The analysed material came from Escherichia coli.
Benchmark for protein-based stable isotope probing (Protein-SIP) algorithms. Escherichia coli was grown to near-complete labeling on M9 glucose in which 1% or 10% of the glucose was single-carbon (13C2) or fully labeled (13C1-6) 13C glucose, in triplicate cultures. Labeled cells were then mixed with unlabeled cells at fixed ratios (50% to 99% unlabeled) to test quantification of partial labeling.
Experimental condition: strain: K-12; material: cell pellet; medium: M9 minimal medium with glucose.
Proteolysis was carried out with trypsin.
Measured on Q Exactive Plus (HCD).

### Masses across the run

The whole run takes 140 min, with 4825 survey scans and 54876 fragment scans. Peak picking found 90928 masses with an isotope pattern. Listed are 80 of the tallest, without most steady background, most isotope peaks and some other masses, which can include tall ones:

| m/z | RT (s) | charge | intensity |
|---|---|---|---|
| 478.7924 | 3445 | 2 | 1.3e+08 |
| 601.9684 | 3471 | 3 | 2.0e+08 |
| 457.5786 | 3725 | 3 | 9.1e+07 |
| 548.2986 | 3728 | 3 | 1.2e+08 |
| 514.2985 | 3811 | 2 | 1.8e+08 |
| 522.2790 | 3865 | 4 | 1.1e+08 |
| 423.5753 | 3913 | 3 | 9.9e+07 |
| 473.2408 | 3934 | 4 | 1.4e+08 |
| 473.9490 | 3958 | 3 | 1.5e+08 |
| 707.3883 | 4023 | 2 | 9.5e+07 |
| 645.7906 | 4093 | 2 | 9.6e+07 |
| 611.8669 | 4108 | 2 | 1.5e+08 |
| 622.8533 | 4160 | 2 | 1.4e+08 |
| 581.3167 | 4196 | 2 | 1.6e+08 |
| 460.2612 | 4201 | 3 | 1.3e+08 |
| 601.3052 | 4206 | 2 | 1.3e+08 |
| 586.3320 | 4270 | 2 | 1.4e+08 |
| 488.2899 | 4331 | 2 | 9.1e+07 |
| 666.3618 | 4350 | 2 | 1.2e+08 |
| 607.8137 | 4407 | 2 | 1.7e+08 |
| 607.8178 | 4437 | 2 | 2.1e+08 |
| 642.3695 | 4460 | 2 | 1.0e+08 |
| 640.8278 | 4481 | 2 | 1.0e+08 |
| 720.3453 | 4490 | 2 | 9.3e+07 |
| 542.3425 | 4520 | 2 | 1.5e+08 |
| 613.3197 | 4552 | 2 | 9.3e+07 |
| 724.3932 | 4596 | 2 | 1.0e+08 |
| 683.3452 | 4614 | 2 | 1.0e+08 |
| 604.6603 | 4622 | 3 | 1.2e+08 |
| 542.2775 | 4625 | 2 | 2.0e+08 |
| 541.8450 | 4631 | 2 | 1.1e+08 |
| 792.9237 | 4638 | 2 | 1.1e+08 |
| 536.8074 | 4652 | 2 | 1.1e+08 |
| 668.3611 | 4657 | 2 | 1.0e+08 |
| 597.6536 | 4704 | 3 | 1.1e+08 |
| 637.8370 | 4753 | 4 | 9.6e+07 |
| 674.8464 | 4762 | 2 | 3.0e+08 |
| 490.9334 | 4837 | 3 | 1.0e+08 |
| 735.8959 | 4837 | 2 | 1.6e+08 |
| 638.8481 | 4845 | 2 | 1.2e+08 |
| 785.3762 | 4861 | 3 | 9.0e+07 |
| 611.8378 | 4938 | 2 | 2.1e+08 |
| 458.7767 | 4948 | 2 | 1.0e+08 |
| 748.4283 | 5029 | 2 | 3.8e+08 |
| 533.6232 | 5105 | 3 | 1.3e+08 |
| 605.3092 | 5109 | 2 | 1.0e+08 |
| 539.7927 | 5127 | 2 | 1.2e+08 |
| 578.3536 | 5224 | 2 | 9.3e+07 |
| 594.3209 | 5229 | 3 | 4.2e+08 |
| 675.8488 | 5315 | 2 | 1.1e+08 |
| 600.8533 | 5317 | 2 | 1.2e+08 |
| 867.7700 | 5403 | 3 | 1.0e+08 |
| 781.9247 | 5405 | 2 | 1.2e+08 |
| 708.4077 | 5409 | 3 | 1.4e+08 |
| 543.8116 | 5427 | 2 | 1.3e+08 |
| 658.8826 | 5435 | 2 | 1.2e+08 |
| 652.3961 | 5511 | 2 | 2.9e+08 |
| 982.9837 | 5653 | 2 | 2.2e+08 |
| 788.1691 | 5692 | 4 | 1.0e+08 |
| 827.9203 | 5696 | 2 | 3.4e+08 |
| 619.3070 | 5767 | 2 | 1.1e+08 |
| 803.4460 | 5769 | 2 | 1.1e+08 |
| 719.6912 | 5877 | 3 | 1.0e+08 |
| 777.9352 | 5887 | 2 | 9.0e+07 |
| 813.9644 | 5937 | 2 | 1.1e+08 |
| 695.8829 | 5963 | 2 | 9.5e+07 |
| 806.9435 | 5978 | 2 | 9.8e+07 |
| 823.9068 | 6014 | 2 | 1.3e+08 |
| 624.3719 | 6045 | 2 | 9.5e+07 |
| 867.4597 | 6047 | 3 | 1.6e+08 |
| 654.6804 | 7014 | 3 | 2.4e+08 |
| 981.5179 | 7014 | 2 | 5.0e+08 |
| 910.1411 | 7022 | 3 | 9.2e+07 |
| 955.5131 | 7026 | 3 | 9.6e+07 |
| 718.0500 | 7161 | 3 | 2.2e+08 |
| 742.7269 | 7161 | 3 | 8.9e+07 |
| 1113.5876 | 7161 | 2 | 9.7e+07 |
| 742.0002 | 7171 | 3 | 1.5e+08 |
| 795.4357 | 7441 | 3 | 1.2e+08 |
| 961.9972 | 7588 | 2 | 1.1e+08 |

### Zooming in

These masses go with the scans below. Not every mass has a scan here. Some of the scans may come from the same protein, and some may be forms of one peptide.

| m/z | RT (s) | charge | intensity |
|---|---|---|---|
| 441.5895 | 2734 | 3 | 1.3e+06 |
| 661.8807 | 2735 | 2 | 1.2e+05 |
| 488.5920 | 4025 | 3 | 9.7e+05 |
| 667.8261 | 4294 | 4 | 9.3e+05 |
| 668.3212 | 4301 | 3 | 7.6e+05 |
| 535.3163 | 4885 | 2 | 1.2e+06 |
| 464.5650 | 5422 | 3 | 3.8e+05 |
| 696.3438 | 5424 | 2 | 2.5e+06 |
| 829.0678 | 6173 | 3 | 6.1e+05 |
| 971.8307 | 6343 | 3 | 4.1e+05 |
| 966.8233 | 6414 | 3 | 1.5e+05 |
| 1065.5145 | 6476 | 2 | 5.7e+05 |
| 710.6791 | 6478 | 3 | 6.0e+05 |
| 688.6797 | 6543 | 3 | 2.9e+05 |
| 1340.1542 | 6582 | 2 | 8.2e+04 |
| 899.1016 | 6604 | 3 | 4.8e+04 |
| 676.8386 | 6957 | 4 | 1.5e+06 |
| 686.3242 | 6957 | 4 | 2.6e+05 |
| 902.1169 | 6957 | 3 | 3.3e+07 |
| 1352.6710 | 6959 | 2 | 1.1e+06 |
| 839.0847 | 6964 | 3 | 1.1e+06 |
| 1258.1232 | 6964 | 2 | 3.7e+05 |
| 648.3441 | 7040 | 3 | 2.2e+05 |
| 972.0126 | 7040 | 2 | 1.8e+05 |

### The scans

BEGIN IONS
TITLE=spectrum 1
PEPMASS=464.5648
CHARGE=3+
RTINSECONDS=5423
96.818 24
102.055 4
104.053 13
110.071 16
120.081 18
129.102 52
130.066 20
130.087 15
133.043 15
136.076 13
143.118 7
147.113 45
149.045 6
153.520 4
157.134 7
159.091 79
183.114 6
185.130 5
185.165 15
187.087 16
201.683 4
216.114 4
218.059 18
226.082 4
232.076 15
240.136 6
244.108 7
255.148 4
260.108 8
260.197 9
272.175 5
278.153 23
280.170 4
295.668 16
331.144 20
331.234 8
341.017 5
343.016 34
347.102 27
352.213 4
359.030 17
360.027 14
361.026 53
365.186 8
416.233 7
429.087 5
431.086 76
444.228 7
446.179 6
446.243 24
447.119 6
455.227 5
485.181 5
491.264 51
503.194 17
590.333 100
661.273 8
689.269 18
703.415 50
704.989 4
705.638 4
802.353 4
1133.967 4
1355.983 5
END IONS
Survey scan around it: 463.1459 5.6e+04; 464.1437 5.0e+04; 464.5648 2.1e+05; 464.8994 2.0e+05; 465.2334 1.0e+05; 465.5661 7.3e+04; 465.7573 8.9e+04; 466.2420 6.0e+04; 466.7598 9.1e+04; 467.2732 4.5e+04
Ions assigned:
immonium E: 102.06
y1-H2O+: 129.10
y1-NH3+: 130.09
a1+: 133.04
y1+: 147.11
AI-CO internal: 157.13
immonium W: 159.09
AI internal: 185.13
GW-CO internal: 216.11
b2+: 218.06
C[+57.0215]A internal: 232.08
GW internal: 244.11
VC[+57.0215] internal: 260.11
y2+: 260.20
y5++: 295.67
VC[+57.0215]A internal: 331.14
y3+: 331.23
b3+: 347.10
y6++: 352.21
LVC[+57.0215]A internal: 444.23
b5-H2O+: 485.18
y4+: 491.26
b5+: 503.19
y5+: 590.33
a6+: 661.27
b6+: 689.27
y6+: 703.42
b7+: 802.35
Proposed sequence: C[+57.0215]GEVGWLVC[+57.0215]AIK
Chance of being right: 0.99
Alternative assignments: none close
Protein: Elongation factor 4 (lepA, P60787)

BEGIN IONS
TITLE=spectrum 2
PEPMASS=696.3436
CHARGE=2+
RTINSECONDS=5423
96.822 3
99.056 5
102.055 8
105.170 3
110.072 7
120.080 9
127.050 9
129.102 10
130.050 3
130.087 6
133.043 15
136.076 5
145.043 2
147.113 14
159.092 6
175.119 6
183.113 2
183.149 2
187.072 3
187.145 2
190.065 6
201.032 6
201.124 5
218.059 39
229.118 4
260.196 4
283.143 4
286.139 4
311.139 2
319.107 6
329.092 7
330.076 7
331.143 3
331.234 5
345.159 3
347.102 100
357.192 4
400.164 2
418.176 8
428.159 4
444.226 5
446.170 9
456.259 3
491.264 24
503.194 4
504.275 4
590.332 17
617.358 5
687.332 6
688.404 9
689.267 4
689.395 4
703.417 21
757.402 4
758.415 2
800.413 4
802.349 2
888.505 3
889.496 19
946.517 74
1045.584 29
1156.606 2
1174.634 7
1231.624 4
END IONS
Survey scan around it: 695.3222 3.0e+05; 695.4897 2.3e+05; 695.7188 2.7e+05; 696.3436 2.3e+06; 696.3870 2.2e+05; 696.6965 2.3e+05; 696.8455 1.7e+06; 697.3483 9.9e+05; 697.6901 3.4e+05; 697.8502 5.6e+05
Same neutral mass as scan 1, at another charge and at about the same time. Recurring here: scan 1's b6+, b7+, y1+, y2+, y3+, y4+, y5+ and y6+.
Ions assigned:
immonium E: 102.06
y1-H2O+: 129.10
y1-NH3+: 130.09
a1+: 133.04
y1+: 147.11
immonium W: 159.09
GE internal: 187.07
a2+: 190.07
EV-CO internal: 201.12
b2+: 218.06
EV internal: 229.12
y2+: 260.20
GEV internal: 286.14
a3+: 319.11
b3-H2O+: 329.09
VC[+57.0215]A internal: 331.14
y3+: 331.23
C[+57.0215]AI internal: 345.16
b3+: 347.10
GWL internal: 357.19
a4+: 418.18
b4-H2O+: 428.16
LVC[+57.0215]A internal: 444.23
b4+: 446.17
VGWL internal: 456.26
y4+: 491.26
b5+: 503.19
y5+: 590.33
prec-H2O++: 687.33
b6+: 689.27
y6+: 703.42
b7+: 802.35
y7+: 889.50
y8+: 946.52
y9+: 1045.58
y10+: 1174.63
Proposed sequence: C[+57.0215]GEVGWLVC[+57.0215]AIK
Chance of being right: 0.99
Alternative assignments: none close
Protein: Elongation factor 4 (lepA, P60787)

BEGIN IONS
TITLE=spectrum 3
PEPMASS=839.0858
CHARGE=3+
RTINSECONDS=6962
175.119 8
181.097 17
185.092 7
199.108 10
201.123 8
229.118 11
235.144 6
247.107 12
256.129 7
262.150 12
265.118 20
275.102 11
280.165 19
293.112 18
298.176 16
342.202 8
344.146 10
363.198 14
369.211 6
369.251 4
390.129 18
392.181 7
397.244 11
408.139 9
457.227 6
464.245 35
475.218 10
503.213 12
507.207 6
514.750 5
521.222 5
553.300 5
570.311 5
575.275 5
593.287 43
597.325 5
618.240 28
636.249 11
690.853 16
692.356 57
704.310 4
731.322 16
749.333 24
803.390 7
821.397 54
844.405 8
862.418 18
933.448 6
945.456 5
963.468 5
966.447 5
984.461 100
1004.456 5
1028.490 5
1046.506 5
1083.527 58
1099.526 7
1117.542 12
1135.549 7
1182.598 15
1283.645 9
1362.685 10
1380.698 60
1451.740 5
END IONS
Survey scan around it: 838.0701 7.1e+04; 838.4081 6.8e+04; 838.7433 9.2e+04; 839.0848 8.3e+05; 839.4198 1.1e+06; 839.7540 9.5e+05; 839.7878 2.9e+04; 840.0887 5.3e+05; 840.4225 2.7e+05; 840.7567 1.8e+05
Ions assigned:
y1+: 175.12
PT-H2O internal: 181.10
PT internal: 199.11
TV internal: 201.12
DL internal: 229.12
y2+: 262.15
a2+: 265.12
b2-H2O+: 275.10
PTV-H2O internal: 280.17
b2+: 293.11
PTV internal: 298.18
LDL internal: 342.20
DLD internal: 344.15
y3+: 363.20
APTV internal: 369.21
b3-H2O+: 390.13
YDL internal: 392.18
PTVV internal: 397.24
b3+: 408.14
DLDL internal: 457.23
y4+: 464.25
b4-H2O+: 503.21
YDLD internal: 507.21
b4+: 521.22
y5-H2O+: 575.28
y5+: 593.29
b5-H2O+: 618.24
b5+: 636.25
y12++: 690.85
y6+: 692.36
b6-H2O+: 731.32
b6+: 749.33
y7-H2O+: 803.39
y7+: 821.40
b7-H2O+: 844.41
b7+: 862.42
b8-H2O+: 945.46
b8+: 963.47
y8-H2O+: 966.45
y8+: 984.46
b9-H2O+: 1046.51
y9+: 1083.53
b10-H2O+: 1117.54
b10+: 1135.55
y10+: 1182.60
y11+: 1283.65
y12-H2O+: 1362.69
y12+: 1380.70
y13+: 1451.74
Proposed sequence: EYDLDLITTAPTVVYEVETTSR
Chance of being right: 0.99
Alternative assignments: none close
Protein: Elongation factor 4 (lepA, P60787)

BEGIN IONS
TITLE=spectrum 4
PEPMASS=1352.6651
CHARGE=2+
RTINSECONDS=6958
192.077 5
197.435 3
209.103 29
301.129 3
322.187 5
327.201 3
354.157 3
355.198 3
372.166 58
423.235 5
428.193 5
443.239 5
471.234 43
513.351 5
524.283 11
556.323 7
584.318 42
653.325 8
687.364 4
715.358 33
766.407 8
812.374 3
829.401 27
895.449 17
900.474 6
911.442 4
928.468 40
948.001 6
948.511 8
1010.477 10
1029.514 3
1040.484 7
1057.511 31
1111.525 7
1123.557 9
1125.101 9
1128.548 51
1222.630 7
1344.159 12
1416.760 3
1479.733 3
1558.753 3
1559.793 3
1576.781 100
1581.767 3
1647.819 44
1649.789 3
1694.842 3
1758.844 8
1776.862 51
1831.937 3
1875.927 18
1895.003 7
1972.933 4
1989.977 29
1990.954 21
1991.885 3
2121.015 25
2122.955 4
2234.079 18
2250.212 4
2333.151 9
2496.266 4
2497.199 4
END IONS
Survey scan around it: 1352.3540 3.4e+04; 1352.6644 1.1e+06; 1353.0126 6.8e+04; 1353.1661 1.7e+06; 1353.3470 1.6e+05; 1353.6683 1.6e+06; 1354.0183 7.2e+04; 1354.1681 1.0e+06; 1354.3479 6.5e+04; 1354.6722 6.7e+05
Ions assigned:
b2+: 209.10
HY internal: 301.13
y2+: 322.19
b3-H2O+: 354.16
b3+: 372.17
y3+: 423.24
a4+: 443.24
b4+: 471.23
y4+: 524.28
a5+: 556.32
b5+: 584.32
y5+: 653.33
a6+: 687.36
b6+: 715.36
y6+: 766.41
b7-NH3+: 812.37
b7+: 829.40
y7+: 895.45
a8+: 900.47
b8-NH3+: 911.44
b8+: 928.47
y8+: 1010.48
a9+: 1029.51
b9-NH3+: 1040.48
b9+: 1057.51
b10-NH3+: 1111.53
y9+: 1123.56
b10+: 1128.55
y10+: 1222.63
prec-NH3++: 1344.16
y12+: 1479.73
y13+: 1576.78
b14+: 1581.77
y14+: 1647.82
b15+: 1694.84
y15-H2O+: 1758.84
y15+: 1776.86
y16+: 1875.93
y17-NH3+: 1972.93
y17+: 1989.98
y18+: 2121.02
y19+: 2234.08
y20+: 2333.15
Proposed sequence: AHYVLMNVEAPQEVIDELETTFR
Chance of being right: 0.99
Alternative assignments: none close
Protein: Small ribosomal subunit protein bS6 (rpsF, P0A4D1)

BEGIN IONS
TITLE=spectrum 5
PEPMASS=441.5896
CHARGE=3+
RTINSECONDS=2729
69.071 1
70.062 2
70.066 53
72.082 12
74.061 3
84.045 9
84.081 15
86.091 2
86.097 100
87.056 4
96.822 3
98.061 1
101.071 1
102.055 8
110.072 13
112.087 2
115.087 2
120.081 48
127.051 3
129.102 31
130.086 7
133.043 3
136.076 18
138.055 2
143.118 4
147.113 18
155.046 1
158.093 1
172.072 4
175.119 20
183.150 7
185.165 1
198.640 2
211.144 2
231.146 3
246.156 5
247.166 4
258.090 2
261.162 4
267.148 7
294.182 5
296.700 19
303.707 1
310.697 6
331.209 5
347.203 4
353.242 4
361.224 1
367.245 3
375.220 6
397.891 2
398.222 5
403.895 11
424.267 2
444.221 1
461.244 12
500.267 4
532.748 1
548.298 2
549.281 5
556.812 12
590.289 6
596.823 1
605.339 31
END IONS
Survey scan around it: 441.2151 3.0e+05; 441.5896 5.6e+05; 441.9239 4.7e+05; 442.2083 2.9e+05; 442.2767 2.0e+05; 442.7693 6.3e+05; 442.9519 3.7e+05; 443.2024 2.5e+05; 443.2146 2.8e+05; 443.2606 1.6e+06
Ions assigned:
immonium P: 70.07
immonium V: 72.08
immonium T: 74.06
immonium E-H2O: 84.05
immonium L/I: 86.10
immonium N: 87.06
immonium E: 102.06
immonium R-NH3: 112.09
y1-NH3+: 158.09
y1+: 175.12
a2+: 183.15
b2+: 211.14
y2+: 246.16
y3+: 347.20
PLR internal: 367.25
y11+++: 403.90
PLRG internal: 424.27
y4-NH3+: 444.22
y4+: 461.24
y9++: 500.27
y10-NH3++: 548.30
y10++: 556.81
y5+: 590.29
y11-NH3++: 596.82
y11++: 605.34
Proposed sequence: LPLRGPVENTAR
Chance of being right: 0.99
Alternative assignments: none close
Protein: GMP reductase (guaC, Q8X984)

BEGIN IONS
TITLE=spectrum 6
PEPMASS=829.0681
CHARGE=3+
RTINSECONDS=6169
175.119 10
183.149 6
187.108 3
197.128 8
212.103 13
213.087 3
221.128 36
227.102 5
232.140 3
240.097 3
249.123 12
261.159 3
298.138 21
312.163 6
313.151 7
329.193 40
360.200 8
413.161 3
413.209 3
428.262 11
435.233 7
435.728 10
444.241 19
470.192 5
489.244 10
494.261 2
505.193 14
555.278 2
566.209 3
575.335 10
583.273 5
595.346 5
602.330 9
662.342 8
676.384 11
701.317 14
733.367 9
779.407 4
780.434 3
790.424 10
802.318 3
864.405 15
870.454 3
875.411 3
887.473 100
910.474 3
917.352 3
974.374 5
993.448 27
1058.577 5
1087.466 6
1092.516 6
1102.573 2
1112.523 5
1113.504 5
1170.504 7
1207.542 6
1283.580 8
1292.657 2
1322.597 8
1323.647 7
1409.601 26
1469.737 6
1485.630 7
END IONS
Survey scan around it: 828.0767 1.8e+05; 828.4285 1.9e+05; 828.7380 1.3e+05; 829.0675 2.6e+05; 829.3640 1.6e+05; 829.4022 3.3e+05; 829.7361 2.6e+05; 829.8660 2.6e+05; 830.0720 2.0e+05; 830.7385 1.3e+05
Ions assigned:
y1+: 175.12
PV internal: 197.13
PN internal: 212.10
PD internal: 213.09
EP internal: 227.10
y2+: 232.14
b3-H2O+: 298.14
y3-NH3+: 312.16
PNT internal: 313.15
y3+: 329.19
y4+: 428.26
y8-H2O++: 435.23
y8-NH3++: 435.73
y8++: 444.24
b5-H2O+: 494.26
PDYE internal: 505.19
y5+: 575.34
PEADGI internal: 583.27
y6+: 676.38
PVPDYE internal: 701.32
y7+: 790.42
y8-NH3+: 870.45
y8+: 887.47
b10+: 1113.50
y14+: 1469.74
b14+: 1485.63
Proposed sequence: DSIPVPDYEPEADGIPNTFVPGR
Chance of being right: 0.99
Alternative assignments: none close
Protein: 7-cyano-7-deazaguanine synthase (queC, Q8XE52)
Likely co-fragmented peptide: TFSDDVEMMLEANR, 2+, precursor 829.36. Ions: b2+ 249.12, y3+ 360.20, y4+ 489.24, b5+ 566.21, y5+ 602.33, y6+ 733.37, y7+ 864.41, y8+ 993.45, y9+ 1092.52, y10+ 1207.54, y12+ 1409.60

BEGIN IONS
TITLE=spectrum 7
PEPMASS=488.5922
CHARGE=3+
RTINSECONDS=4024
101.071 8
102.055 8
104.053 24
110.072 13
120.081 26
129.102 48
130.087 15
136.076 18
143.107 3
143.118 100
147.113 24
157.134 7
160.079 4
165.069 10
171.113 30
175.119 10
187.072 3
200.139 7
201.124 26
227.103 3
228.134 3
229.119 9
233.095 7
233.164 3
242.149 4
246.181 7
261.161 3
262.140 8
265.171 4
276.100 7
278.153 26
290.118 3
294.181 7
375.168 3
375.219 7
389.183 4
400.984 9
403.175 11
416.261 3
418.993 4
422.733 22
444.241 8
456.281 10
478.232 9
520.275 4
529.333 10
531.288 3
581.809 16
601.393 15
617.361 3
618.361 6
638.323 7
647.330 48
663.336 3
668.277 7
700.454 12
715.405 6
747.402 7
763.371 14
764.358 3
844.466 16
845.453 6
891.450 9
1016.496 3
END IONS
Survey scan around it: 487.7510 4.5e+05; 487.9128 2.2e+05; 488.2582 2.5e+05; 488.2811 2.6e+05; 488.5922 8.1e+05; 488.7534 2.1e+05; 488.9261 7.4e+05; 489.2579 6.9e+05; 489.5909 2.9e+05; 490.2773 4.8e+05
Ions assigned:
immonium E: 102.06
immonium M: 104.05
y1-H2O+: 129.10
y1-NH3+: 130.09
a2+: 143.12
y1+: 147.11
b2+: 171.11
DA internal: 187.07
MT internal: 233.10
AVA internal: 242.15
y2+: 278.15
MTG internal: 290.12
y3-H2O+: 389.18
b9++: 444.24
y4+: 478.23
y10++: 531.29
y11++: 581.81
y12-H2O++: 638.32
y12++: 647.33
y7+: 763.37
y8+: 891.45
Proposed sequence: AVMTGLKDAVAEMK
Chance of being right: 0.99
Alternative assignments: none close
Protein: Pyridoxine 5'-phosphate synthase (pdxJ, P0A795)

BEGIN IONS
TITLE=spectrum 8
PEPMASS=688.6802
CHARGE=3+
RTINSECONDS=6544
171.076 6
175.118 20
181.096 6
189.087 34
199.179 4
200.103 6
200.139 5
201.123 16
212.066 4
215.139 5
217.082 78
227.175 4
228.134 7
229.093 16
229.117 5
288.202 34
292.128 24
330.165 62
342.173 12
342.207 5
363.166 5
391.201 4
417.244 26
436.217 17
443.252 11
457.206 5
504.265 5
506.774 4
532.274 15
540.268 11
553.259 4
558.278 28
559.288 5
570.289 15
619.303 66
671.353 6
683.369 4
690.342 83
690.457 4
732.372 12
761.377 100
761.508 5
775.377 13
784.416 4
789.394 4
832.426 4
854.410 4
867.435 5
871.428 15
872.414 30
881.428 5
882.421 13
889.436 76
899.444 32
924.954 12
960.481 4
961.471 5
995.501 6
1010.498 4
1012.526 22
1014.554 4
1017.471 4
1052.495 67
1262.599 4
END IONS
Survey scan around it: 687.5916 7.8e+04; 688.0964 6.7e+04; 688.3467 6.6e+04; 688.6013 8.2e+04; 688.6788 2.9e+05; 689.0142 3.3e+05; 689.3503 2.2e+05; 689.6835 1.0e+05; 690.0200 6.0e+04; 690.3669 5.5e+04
Ions assigned:
y1+: 175.12
a2+: 189.09
LL-CO internal: 199.18
QA internal: 200.10
IN-CO internal: 200.14
LD-CO internal: 201.12
b2+: 217.08
LL internal: 227.18
IN internal: 228.13
NN internal: 229.09
LD internal: 229.12
y2+: 288.20
YQ internal: 292.13
b3+: 330.17
INN internal: 342.17
YQA internal: 363.17
y3+: 417.24
y8-H2O++: 436.22
b4+: 443.25
DINN internal: 457.21
y4+: 532.27
b5-H2O+: 540.27
b5+: 558.28
y5+: 619.30
b6+: 671.35
y6+: 690.34
y7+: 761.38
y8-H2O+: 871.43
y8-NH3+: 872.41
b8-H2O+: 881.43
b8-NH3+: 882.42
y8+: 889.44
b8+: 899.44
b9-NH3+: 995.50
b9+: 1012.53
y9+: 1052.50
y11-NH3+: 1262.60
Proposed sequence: SELLDINNLYQAASDEIR
Chance of being right: 0.99
Alternative assignments: none close
Protein: DNA-binding transcriptional repressor RacR (racR, P76062)

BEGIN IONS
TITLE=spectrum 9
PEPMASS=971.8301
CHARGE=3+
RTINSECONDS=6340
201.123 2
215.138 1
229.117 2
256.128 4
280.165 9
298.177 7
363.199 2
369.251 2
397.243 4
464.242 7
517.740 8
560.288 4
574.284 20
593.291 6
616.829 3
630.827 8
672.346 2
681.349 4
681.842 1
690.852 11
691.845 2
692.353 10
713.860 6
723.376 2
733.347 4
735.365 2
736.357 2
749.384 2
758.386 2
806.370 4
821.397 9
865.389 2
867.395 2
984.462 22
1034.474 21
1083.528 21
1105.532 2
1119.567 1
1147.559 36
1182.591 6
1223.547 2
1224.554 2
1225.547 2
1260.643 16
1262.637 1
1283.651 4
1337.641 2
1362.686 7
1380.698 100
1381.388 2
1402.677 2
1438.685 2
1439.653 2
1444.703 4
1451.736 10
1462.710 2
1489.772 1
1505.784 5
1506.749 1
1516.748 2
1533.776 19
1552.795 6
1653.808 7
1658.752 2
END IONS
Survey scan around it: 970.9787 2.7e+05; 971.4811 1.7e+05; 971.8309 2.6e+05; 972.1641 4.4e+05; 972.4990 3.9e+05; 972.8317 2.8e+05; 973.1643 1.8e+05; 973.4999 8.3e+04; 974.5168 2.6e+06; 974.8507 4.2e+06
Relative to scan 3, the neutral mass is about 398.23 Da heavier. Shared peaks include that scan's y7+, y8+, y9+, y10+, y11+, y12+, y12++ and y13+. Shifted by that mass: scan 3's b3+ to 806.37 (b6+ here), b5+ to 1034.47 (b8+ here), b6+ to 1147.56 (b9+ here), b7+ to 1260.64 (b10+ here), b10+ to 1533.78 (b13+ here).
Ions assigned:
TV internal: 201.12
a2+: 215.14
DL internal: 229.12
b4-NH3++: 256.13
PTV-H2O internal: 280.17
PTV internal: 298.18
y3+: 363.20
PTVV internal: 397.24
y4+: 464.24
b8++: 517.74
b9++: 574.28
y5+: 593.29
b10++: 630.83
b11-H2O++: 672.35
b11++: 681.35
y12-H2O++: 681.84
y12++: 690.85
y6+: 692.35
b13-H2O++: 758.39
b6+: 806.37
y7+: 821.40
y8+: 984.46
b8+: 1034.47
y9+: 1083.53
a9+: 1119.57
b9+: 1147.56
y10+: 1182.59
b10+: 1260.64
y11+: 1283.65
y12-H2O+: 1362.69
y12+: 1380.70
y13+: 1451.74
a13+: 1505.78
b13-NH3+: 1516.75
b13+: 1533.78
y14+: 1552.80
y15+: 1653.81
Proposed sequence: LEREYDLDLITTAPTVVYEVETTSR
Chance of being right: 0.99
Alternative assignments: none close
Protein: Elongation factor 4 (lepA, P60787)

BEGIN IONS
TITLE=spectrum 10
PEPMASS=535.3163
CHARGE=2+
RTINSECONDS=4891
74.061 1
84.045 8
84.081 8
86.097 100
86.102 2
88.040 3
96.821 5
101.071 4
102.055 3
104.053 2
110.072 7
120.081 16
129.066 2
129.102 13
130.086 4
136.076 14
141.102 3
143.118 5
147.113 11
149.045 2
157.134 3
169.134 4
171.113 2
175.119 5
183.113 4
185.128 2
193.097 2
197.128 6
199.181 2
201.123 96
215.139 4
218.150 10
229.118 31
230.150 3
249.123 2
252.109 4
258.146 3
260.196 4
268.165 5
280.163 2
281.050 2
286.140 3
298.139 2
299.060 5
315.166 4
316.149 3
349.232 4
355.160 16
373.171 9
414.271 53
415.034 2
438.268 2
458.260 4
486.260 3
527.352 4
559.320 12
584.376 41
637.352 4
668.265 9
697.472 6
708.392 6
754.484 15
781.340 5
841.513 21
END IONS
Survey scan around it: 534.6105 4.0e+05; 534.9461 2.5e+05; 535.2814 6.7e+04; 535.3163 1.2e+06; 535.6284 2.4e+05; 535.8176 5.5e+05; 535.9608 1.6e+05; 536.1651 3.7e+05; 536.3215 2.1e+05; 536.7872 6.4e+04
Ions assigned:
immonium K-NH3: 84.08
immonium L/I: 86.10
a1+: 88.04
y1-H2O+: 129.10
y1-NH3+: 130.09
GI-CO internal: 143.12
y1+: 147.11
PV-CO internal: 169.13
GI internal: 171.11
PV internal: 197.13
a2+: 201.12
y2+: 218.15
b2+: 229.12
LSG internal: 258.15
GIP internal: 268.17
b3-H2O+: 298.14
SGIG internal: 315.17
b3+: 316.15
y7++: 349.23
b4-H2O+: 355.16
b4+: 373.17
y4+: 414.27
a5+: 458.26
b5+: 486.26
y5+: 527.35
y6+: 584.38
y8+: 754.48
y9+: 841.51
Proposed sequence: DLSGIGIPVAK
Chance of being right: 0.99
Alternative assignments: none close
Protein: Uncharacterized protein YacC (yacC, P0AA95)

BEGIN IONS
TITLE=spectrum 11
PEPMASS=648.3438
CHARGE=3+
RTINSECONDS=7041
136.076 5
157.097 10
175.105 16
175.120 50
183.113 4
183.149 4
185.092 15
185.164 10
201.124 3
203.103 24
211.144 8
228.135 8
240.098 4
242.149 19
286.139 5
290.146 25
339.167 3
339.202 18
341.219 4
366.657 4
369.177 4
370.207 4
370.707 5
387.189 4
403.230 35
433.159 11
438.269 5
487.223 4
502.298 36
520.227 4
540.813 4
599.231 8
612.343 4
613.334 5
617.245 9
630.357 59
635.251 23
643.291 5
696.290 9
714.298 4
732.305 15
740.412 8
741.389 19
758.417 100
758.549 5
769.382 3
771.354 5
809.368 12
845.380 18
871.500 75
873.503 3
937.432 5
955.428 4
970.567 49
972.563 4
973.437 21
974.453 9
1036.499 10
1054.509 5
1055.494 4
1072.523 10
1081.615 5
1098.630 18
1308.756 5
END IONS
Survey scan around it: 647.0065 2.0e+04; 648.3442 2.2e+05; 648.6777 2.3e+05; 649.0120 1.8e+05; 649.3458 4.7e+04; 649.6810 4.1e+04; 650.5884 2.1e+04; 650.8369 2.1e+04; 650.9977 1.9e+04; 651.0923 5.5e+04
Ions assigned:
y1+: 175.12
PL-CO internal: 183.15
b2-H2O+: 185.09
b2+: 203.10
PL internal: 211.14
QV internal: 228.14
LQ internal: 242.15
b3-H2O+: 286.14
y2+: 290.15
PLQ internal: 339.20
LQV internal: 341.22
LQQ internal: 370.21
y6-H2O++: 370.71
b4-H2O+: 387.19
y3+: 403.23
TTDD internal: 433.16
PLQV internal: 438.27
y4+: 502.30
b5+: 520.23
y9-H2O++: 540.81
y5-H2O+: 612.34
y5-NH3+: 613.33
b6-H2O+: 617.25
y5+: 630.36
b6+: 635.25
b7-H2O+: 714.30
b7+: 732.31
y6-H2O+: 740.41
y6-NH3+: 741.39
y6+: 758.42
y7+: 871.50
b9-H2O+: 955.43
y8+: 970.57
b10-H2O+: 1054.51
b10-NH3+: 1055.49
b10+: 1072.52
y9+: 1098.63
y11+: 1308.76
Proposed sequence: TTTTDDPLQVLQQVLDR
Chance of being right: 0.99
Alternative assignments: none close
Protein: Aminodeoxychorismate synthase component 1 (pabB, P05041)

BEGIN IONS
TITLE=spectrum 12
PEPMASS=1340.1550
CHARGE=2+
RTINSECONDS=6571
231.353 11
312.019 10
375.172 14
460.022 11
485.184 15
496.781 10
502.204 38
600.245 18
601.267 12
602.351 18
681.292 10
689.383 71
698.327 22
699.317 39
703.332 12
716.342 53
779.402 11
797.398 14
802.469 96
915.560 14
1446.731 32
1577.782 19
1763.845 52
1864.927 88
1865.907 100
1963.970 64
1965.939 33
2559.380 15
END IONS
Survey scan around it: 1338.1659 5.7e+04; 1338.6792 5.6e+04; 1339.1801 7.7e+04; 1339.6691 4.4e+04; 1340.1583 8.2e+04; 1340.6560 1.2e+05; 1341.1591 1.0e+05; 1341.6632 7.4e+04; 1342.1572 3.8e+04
Ions assigned:
b3+: 375.17
b6-NH3+: 600.25
y6+: 602.35
y7+: 689.38
b7-H2O+: 698.33
b7-NH3+: 699.32
b7+: 716.34
b8-H2O+: 797.40
y8+: 802.47
y9+: 915.56
y13+: 1446.73
y14+: 1577.78
y16+: 1763.85
y17+: 1864.93
y18+: 1963.97
Proposed sequence: TIC[+57.0215]AGNVVTGEMC[+57.0215]EELILSGADIVK
Chance of being right: 0.90
Alternative assignments: none close
Protein: GMP reductase (guaC, Q8X984)

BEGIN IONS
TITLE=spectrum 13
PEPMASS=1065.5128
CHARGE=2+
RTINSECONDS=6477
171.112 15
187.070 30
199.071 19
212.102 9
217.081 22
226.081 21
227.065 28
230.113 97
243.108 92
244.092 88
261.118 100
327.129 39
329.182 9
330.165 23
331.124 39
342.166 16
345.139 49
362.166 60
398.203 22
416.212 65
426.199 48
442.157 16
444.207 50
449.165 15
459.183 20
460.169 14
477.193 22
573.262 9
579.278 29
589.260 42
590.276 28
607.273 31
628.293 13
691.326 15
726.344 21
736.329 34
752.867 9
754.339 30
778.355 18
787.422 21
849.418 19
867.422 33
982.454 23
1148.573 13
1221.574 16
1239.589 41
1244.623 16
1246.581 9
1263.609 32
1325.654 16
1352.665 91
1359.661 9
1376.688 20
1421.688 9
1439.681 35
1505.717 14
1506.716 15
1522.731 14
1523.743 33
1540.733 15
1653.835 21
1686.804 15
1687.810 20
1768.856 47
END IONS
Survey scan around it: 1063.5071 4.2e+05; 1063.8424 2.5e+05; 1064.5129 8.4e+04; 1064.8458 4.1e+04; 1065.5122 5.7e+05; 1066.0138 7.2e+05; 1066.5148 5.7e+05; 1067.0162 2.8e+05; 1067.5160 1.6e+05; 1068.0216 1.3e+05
Ions assigned:
GL internal: 171.11
GE internal: 187.07
DT-H2O internal: 199.07
TQ-H2O internal: 212.10
DT internal: 217.08
TQ internal: 230.11
y2-H2O+: 243.11
y2-NH3+: 244.09
y2+: 261.12
ELS internal: 330.17
b4+: 331.12
y3-NH3+: 345.14
y3+: 362.17
a5+: 416.21
b5-H2O+: 426.20
b5+: 444.21
y4-H2O+: 459.18
y4-NH3+: 460.17
y4+: 477.19
a6+: 579.28
b6-H2O+: 589.26
y5+: 590.28
b6+: 607.27
y6+: 691.33
a7+: 726.34
b7-H2O+: 736.33
b7+: 754.34
y7+: 778.36
b8-H2O+: 849.42
b8+: 867.42
b9+: 982.45
y10+: 1148.57
b11-H2O+: 1221.57
b11+: 1239.59
y11-NH3+: 1246.58
y11+: 1263.61
b12+: 1352.67
y12-NH3+: 1359.66
y12+: 1376.69
b13-H2O+: 1421.69
y13-NH3+: 1506.72
b14-H2O+: 1522.73
y13+: 1523.74
b14+: 1540.73
b15+: 1653.84
y14+: 1686.80
y14+ isotope: 1687.81
b16+: 1768.86
Proposed sequence: SGEGLYFIDKELSTLDTQN
Chance of being right: 0.98
Alternative assignments: none close
Protein: Bacterial non-heme ferritin (ftnA, P0A9A0)

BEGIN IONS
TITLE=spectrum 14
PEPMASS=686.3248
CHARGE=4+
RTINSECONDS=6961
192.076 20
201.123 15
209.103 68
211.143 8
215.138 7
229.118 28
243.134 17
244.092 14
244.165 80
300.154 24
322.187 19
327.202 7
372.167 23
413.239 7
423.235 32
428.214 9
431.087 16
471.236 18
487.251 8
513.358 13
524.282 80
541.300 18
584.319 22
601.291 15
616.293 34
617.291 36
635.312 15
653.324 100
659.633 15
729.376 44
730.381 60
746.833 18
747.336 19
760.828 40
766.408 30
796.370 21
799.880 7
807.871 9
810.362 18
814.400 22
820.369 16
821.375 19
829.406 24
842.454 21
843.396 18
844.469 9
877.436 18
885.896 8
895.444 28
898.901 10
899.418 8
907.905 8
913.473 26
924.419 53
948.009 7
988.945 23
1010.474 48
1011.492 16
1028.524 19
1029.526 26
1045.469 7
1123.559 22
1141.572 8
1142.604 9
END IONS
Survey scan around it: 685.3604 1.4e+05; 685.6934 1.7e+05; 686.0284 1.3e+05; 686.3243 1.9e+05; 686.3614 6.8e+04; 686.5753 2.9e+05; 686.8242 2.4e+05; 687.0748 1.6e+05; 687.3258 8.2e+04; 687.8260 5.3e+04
Ions assigned: none made
Proposed sequence: unknown

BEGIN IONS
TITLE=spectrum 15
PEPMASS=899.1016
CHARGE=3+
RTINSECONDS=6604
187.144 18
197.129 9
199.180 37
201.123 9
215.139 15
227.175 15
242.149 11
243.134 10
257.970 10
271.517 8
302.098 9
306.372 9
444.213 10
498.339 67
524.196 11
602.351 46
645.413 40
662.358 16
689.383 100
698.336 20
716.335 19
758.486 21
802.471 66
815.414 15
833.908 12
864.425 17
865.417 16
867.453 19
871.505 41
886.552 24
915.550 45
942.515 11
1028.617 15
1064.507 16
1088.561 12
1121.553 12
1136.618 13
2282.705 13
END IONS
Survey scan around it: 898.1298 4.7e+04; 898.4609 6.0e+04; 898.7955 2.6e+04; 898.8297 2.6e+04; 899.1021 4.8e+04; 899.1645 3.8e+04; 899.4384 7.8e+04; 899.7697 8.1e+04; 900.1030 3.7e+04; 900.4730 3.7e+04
Relative to scan 12, this peptide measures about 15.99 Da heavier. Shared peaks include that scan's b7+, y6+, y7+, y8+ and y9+.
Ions assigned:
a2+: 187.14
b2-H2O+: 197.13
LI-CO internal: 199.18
VT internal: 201.12
b2+: 215.14
LI internal: 227.18
EL internal: 243.13
y6+: 602.35
y7+: 689.38
b7-H2O+: 698.34
b7+: 716.34
y8+: 802.47
b8+: 815.41
y24+++: 865.42
y9+: 915.55
y10+: 1028.62
Proposed sequence: TIC[+57.0215]AGNVVTGEM[+15.9949]C[+57.0215]EELILSGADIVK
Chance of being right: 0.90
Alternative assignments: none close
Protein: GMP reductase (guaC, Q8X984)

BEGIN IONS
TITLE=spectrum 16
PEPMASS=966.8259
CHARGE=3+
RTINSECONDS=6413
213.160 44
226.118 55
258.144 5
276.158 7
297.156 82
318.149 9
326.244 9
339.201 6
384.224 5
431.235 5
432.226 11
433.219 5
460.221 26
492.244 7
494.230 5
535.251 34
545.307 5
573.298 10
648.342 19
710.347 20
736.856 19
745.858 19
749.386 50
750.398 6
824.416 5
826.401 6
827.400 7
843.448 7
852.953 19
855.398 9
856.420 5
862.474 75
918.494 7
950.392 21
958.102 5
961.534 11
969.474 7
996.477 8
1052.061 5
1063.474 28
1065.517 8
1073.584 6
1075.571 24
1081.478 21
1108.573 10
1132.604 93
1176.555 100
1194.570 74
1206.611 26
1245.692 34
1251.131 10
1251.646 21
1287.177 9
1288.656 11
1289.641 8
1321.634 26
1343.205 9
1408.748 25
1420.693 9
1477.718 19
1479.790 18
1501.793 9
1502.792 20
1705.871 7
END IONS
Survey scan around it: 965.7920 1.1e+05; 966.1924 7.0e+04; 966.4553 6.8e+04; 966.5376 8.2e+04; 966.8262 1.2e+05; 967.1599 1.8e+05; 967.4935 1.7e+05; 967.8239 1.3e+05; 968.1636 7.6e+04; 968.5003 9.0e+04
Ions assigned:
VI internal: 213.16
PQ internal: 226.12
y2-H2O+: 258.14
y2+: 276.16
PQA internal: 297.16
LPQ internal: 339.20
LGNV internal: 384.22
PQAY internal: 460.22
y4+: 535.25
y5+: 648.34
b12++: 710.35
b13-H2O++: 736.86
b13++: 745.86
y6+: 749.39
b14++: 827.40
y15++: 852.95
y7+: 862.47
b8-H2O+: 950.39
y8+: 961.53
b17++: 969.47
b9-H2O+: 1063.47
y9+: 1075.57
b9+: 1081.48
y10+: 1132.60
b10-H2O+: 1176.56
b10+: 1194.57
y11+: 1245.69
y12+: 1408.75
y13+: 1479.79
Proposed sequence: EPIAEC[+57.0215]HMLLPQAYLGNVITLC[+57.0215]VEK
Chance of being right: 0.99
Alternative assignments: none close
Protein: Elongation factor 4 (lepA, P60787)

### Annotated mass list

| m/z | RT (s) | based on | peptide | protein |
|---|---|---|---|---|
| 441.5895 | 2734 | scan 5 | LPLRGPVENTAR | guaC |
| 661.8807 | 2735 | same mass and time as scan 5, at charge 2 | LPLRGPVENTAR | guaC |
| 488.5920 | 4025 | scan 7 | AVMTGLKDAVAEMK | pdxJ |
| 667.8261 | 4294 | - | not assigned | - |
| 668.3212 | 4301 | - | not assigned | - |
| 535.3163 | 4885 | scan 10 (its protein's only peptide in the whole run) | DLSGIGIPVAK | yacC (rests on one peptide) |
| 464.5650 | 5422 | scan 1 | C[+57.0215]GEVGWLVC[+57.0215]AIK | lepA |
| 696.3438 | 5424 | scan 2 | C[+57.0215]GEVGWLVC[+57.0215]AIK | lepA |
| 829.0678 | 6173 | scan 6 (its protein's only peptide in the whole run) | DSIPVPDYEPEADGIPNTFVPGR | queC (rests on one peptide) |
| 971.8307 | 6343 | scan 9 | LEREYDLDLITTAPTVVYEVETTSR | lepA |
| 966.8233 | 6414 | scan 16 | EPIAEC[+57.0215]HMLLPQAYLGNVITLC[+57.0215]VEK | lepA |
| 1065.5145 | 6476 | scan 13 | SGEGLYFIDKELSTLDTQN | ftnA |
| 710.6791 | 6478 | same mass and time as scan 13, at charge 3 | SGEGLYFIDKELSTLDTQN | ftnA |
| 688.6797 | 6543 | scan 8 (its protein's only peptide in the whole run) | SELLDINNLYQAASDEIR | racR (rests on one peptide) |
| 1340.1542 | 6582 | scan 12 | TIC[+57.0215]AGNVVTGEMC[+57.0215]EELILSGADIVK | guaC |
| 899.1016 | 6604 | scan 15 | TIC[+57.0215]AGNVVTGEM[+15.9949]C[+57.0215]EELILSGADIVK | guaC |
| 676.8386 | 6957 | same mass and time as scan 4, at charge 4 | AHYVLMNVEAPQEVIDELETTFR | rpsF |
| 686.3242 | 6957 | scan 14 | not assigned | - |
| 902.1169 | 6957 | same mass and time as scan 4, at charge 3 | AHYVLMNVEAPQEVIDELETTFR | rpsF |
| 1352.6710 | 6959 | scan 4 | AHYVLMNVEAPQEVIDELETTFR | rpsF |
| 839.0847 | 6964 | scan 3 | EYDLDLITTAPTVVYEVETTSR | lepA |
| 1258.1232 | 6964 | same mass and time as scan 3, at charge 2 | EYDLDLITTAPTVVYEVETTSR | lepA |
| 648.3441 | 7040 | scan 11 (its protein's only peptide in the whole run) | TTTTDDPLQVLQQVLDR | pabB (rests on one peptide) |
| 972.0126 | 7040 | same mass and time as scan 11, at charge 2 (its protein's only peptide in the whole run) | TTTTDDPLQVLQQVLDR | pabB (rests on one peptide) |

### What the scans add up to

- Scans 1, 2, 3, 9 and 16: 4 peptides of Elongation factor 4 (lepA, P60787). These scans cover residues 252-263, 355-379 and 401-425 of its 599 residues.
- Scans 5, 12 and 15: 2 peptides of GMP reductase (guaC, Q8X984). These scans cover residues 153-177 and 295-306 of its 347 residues.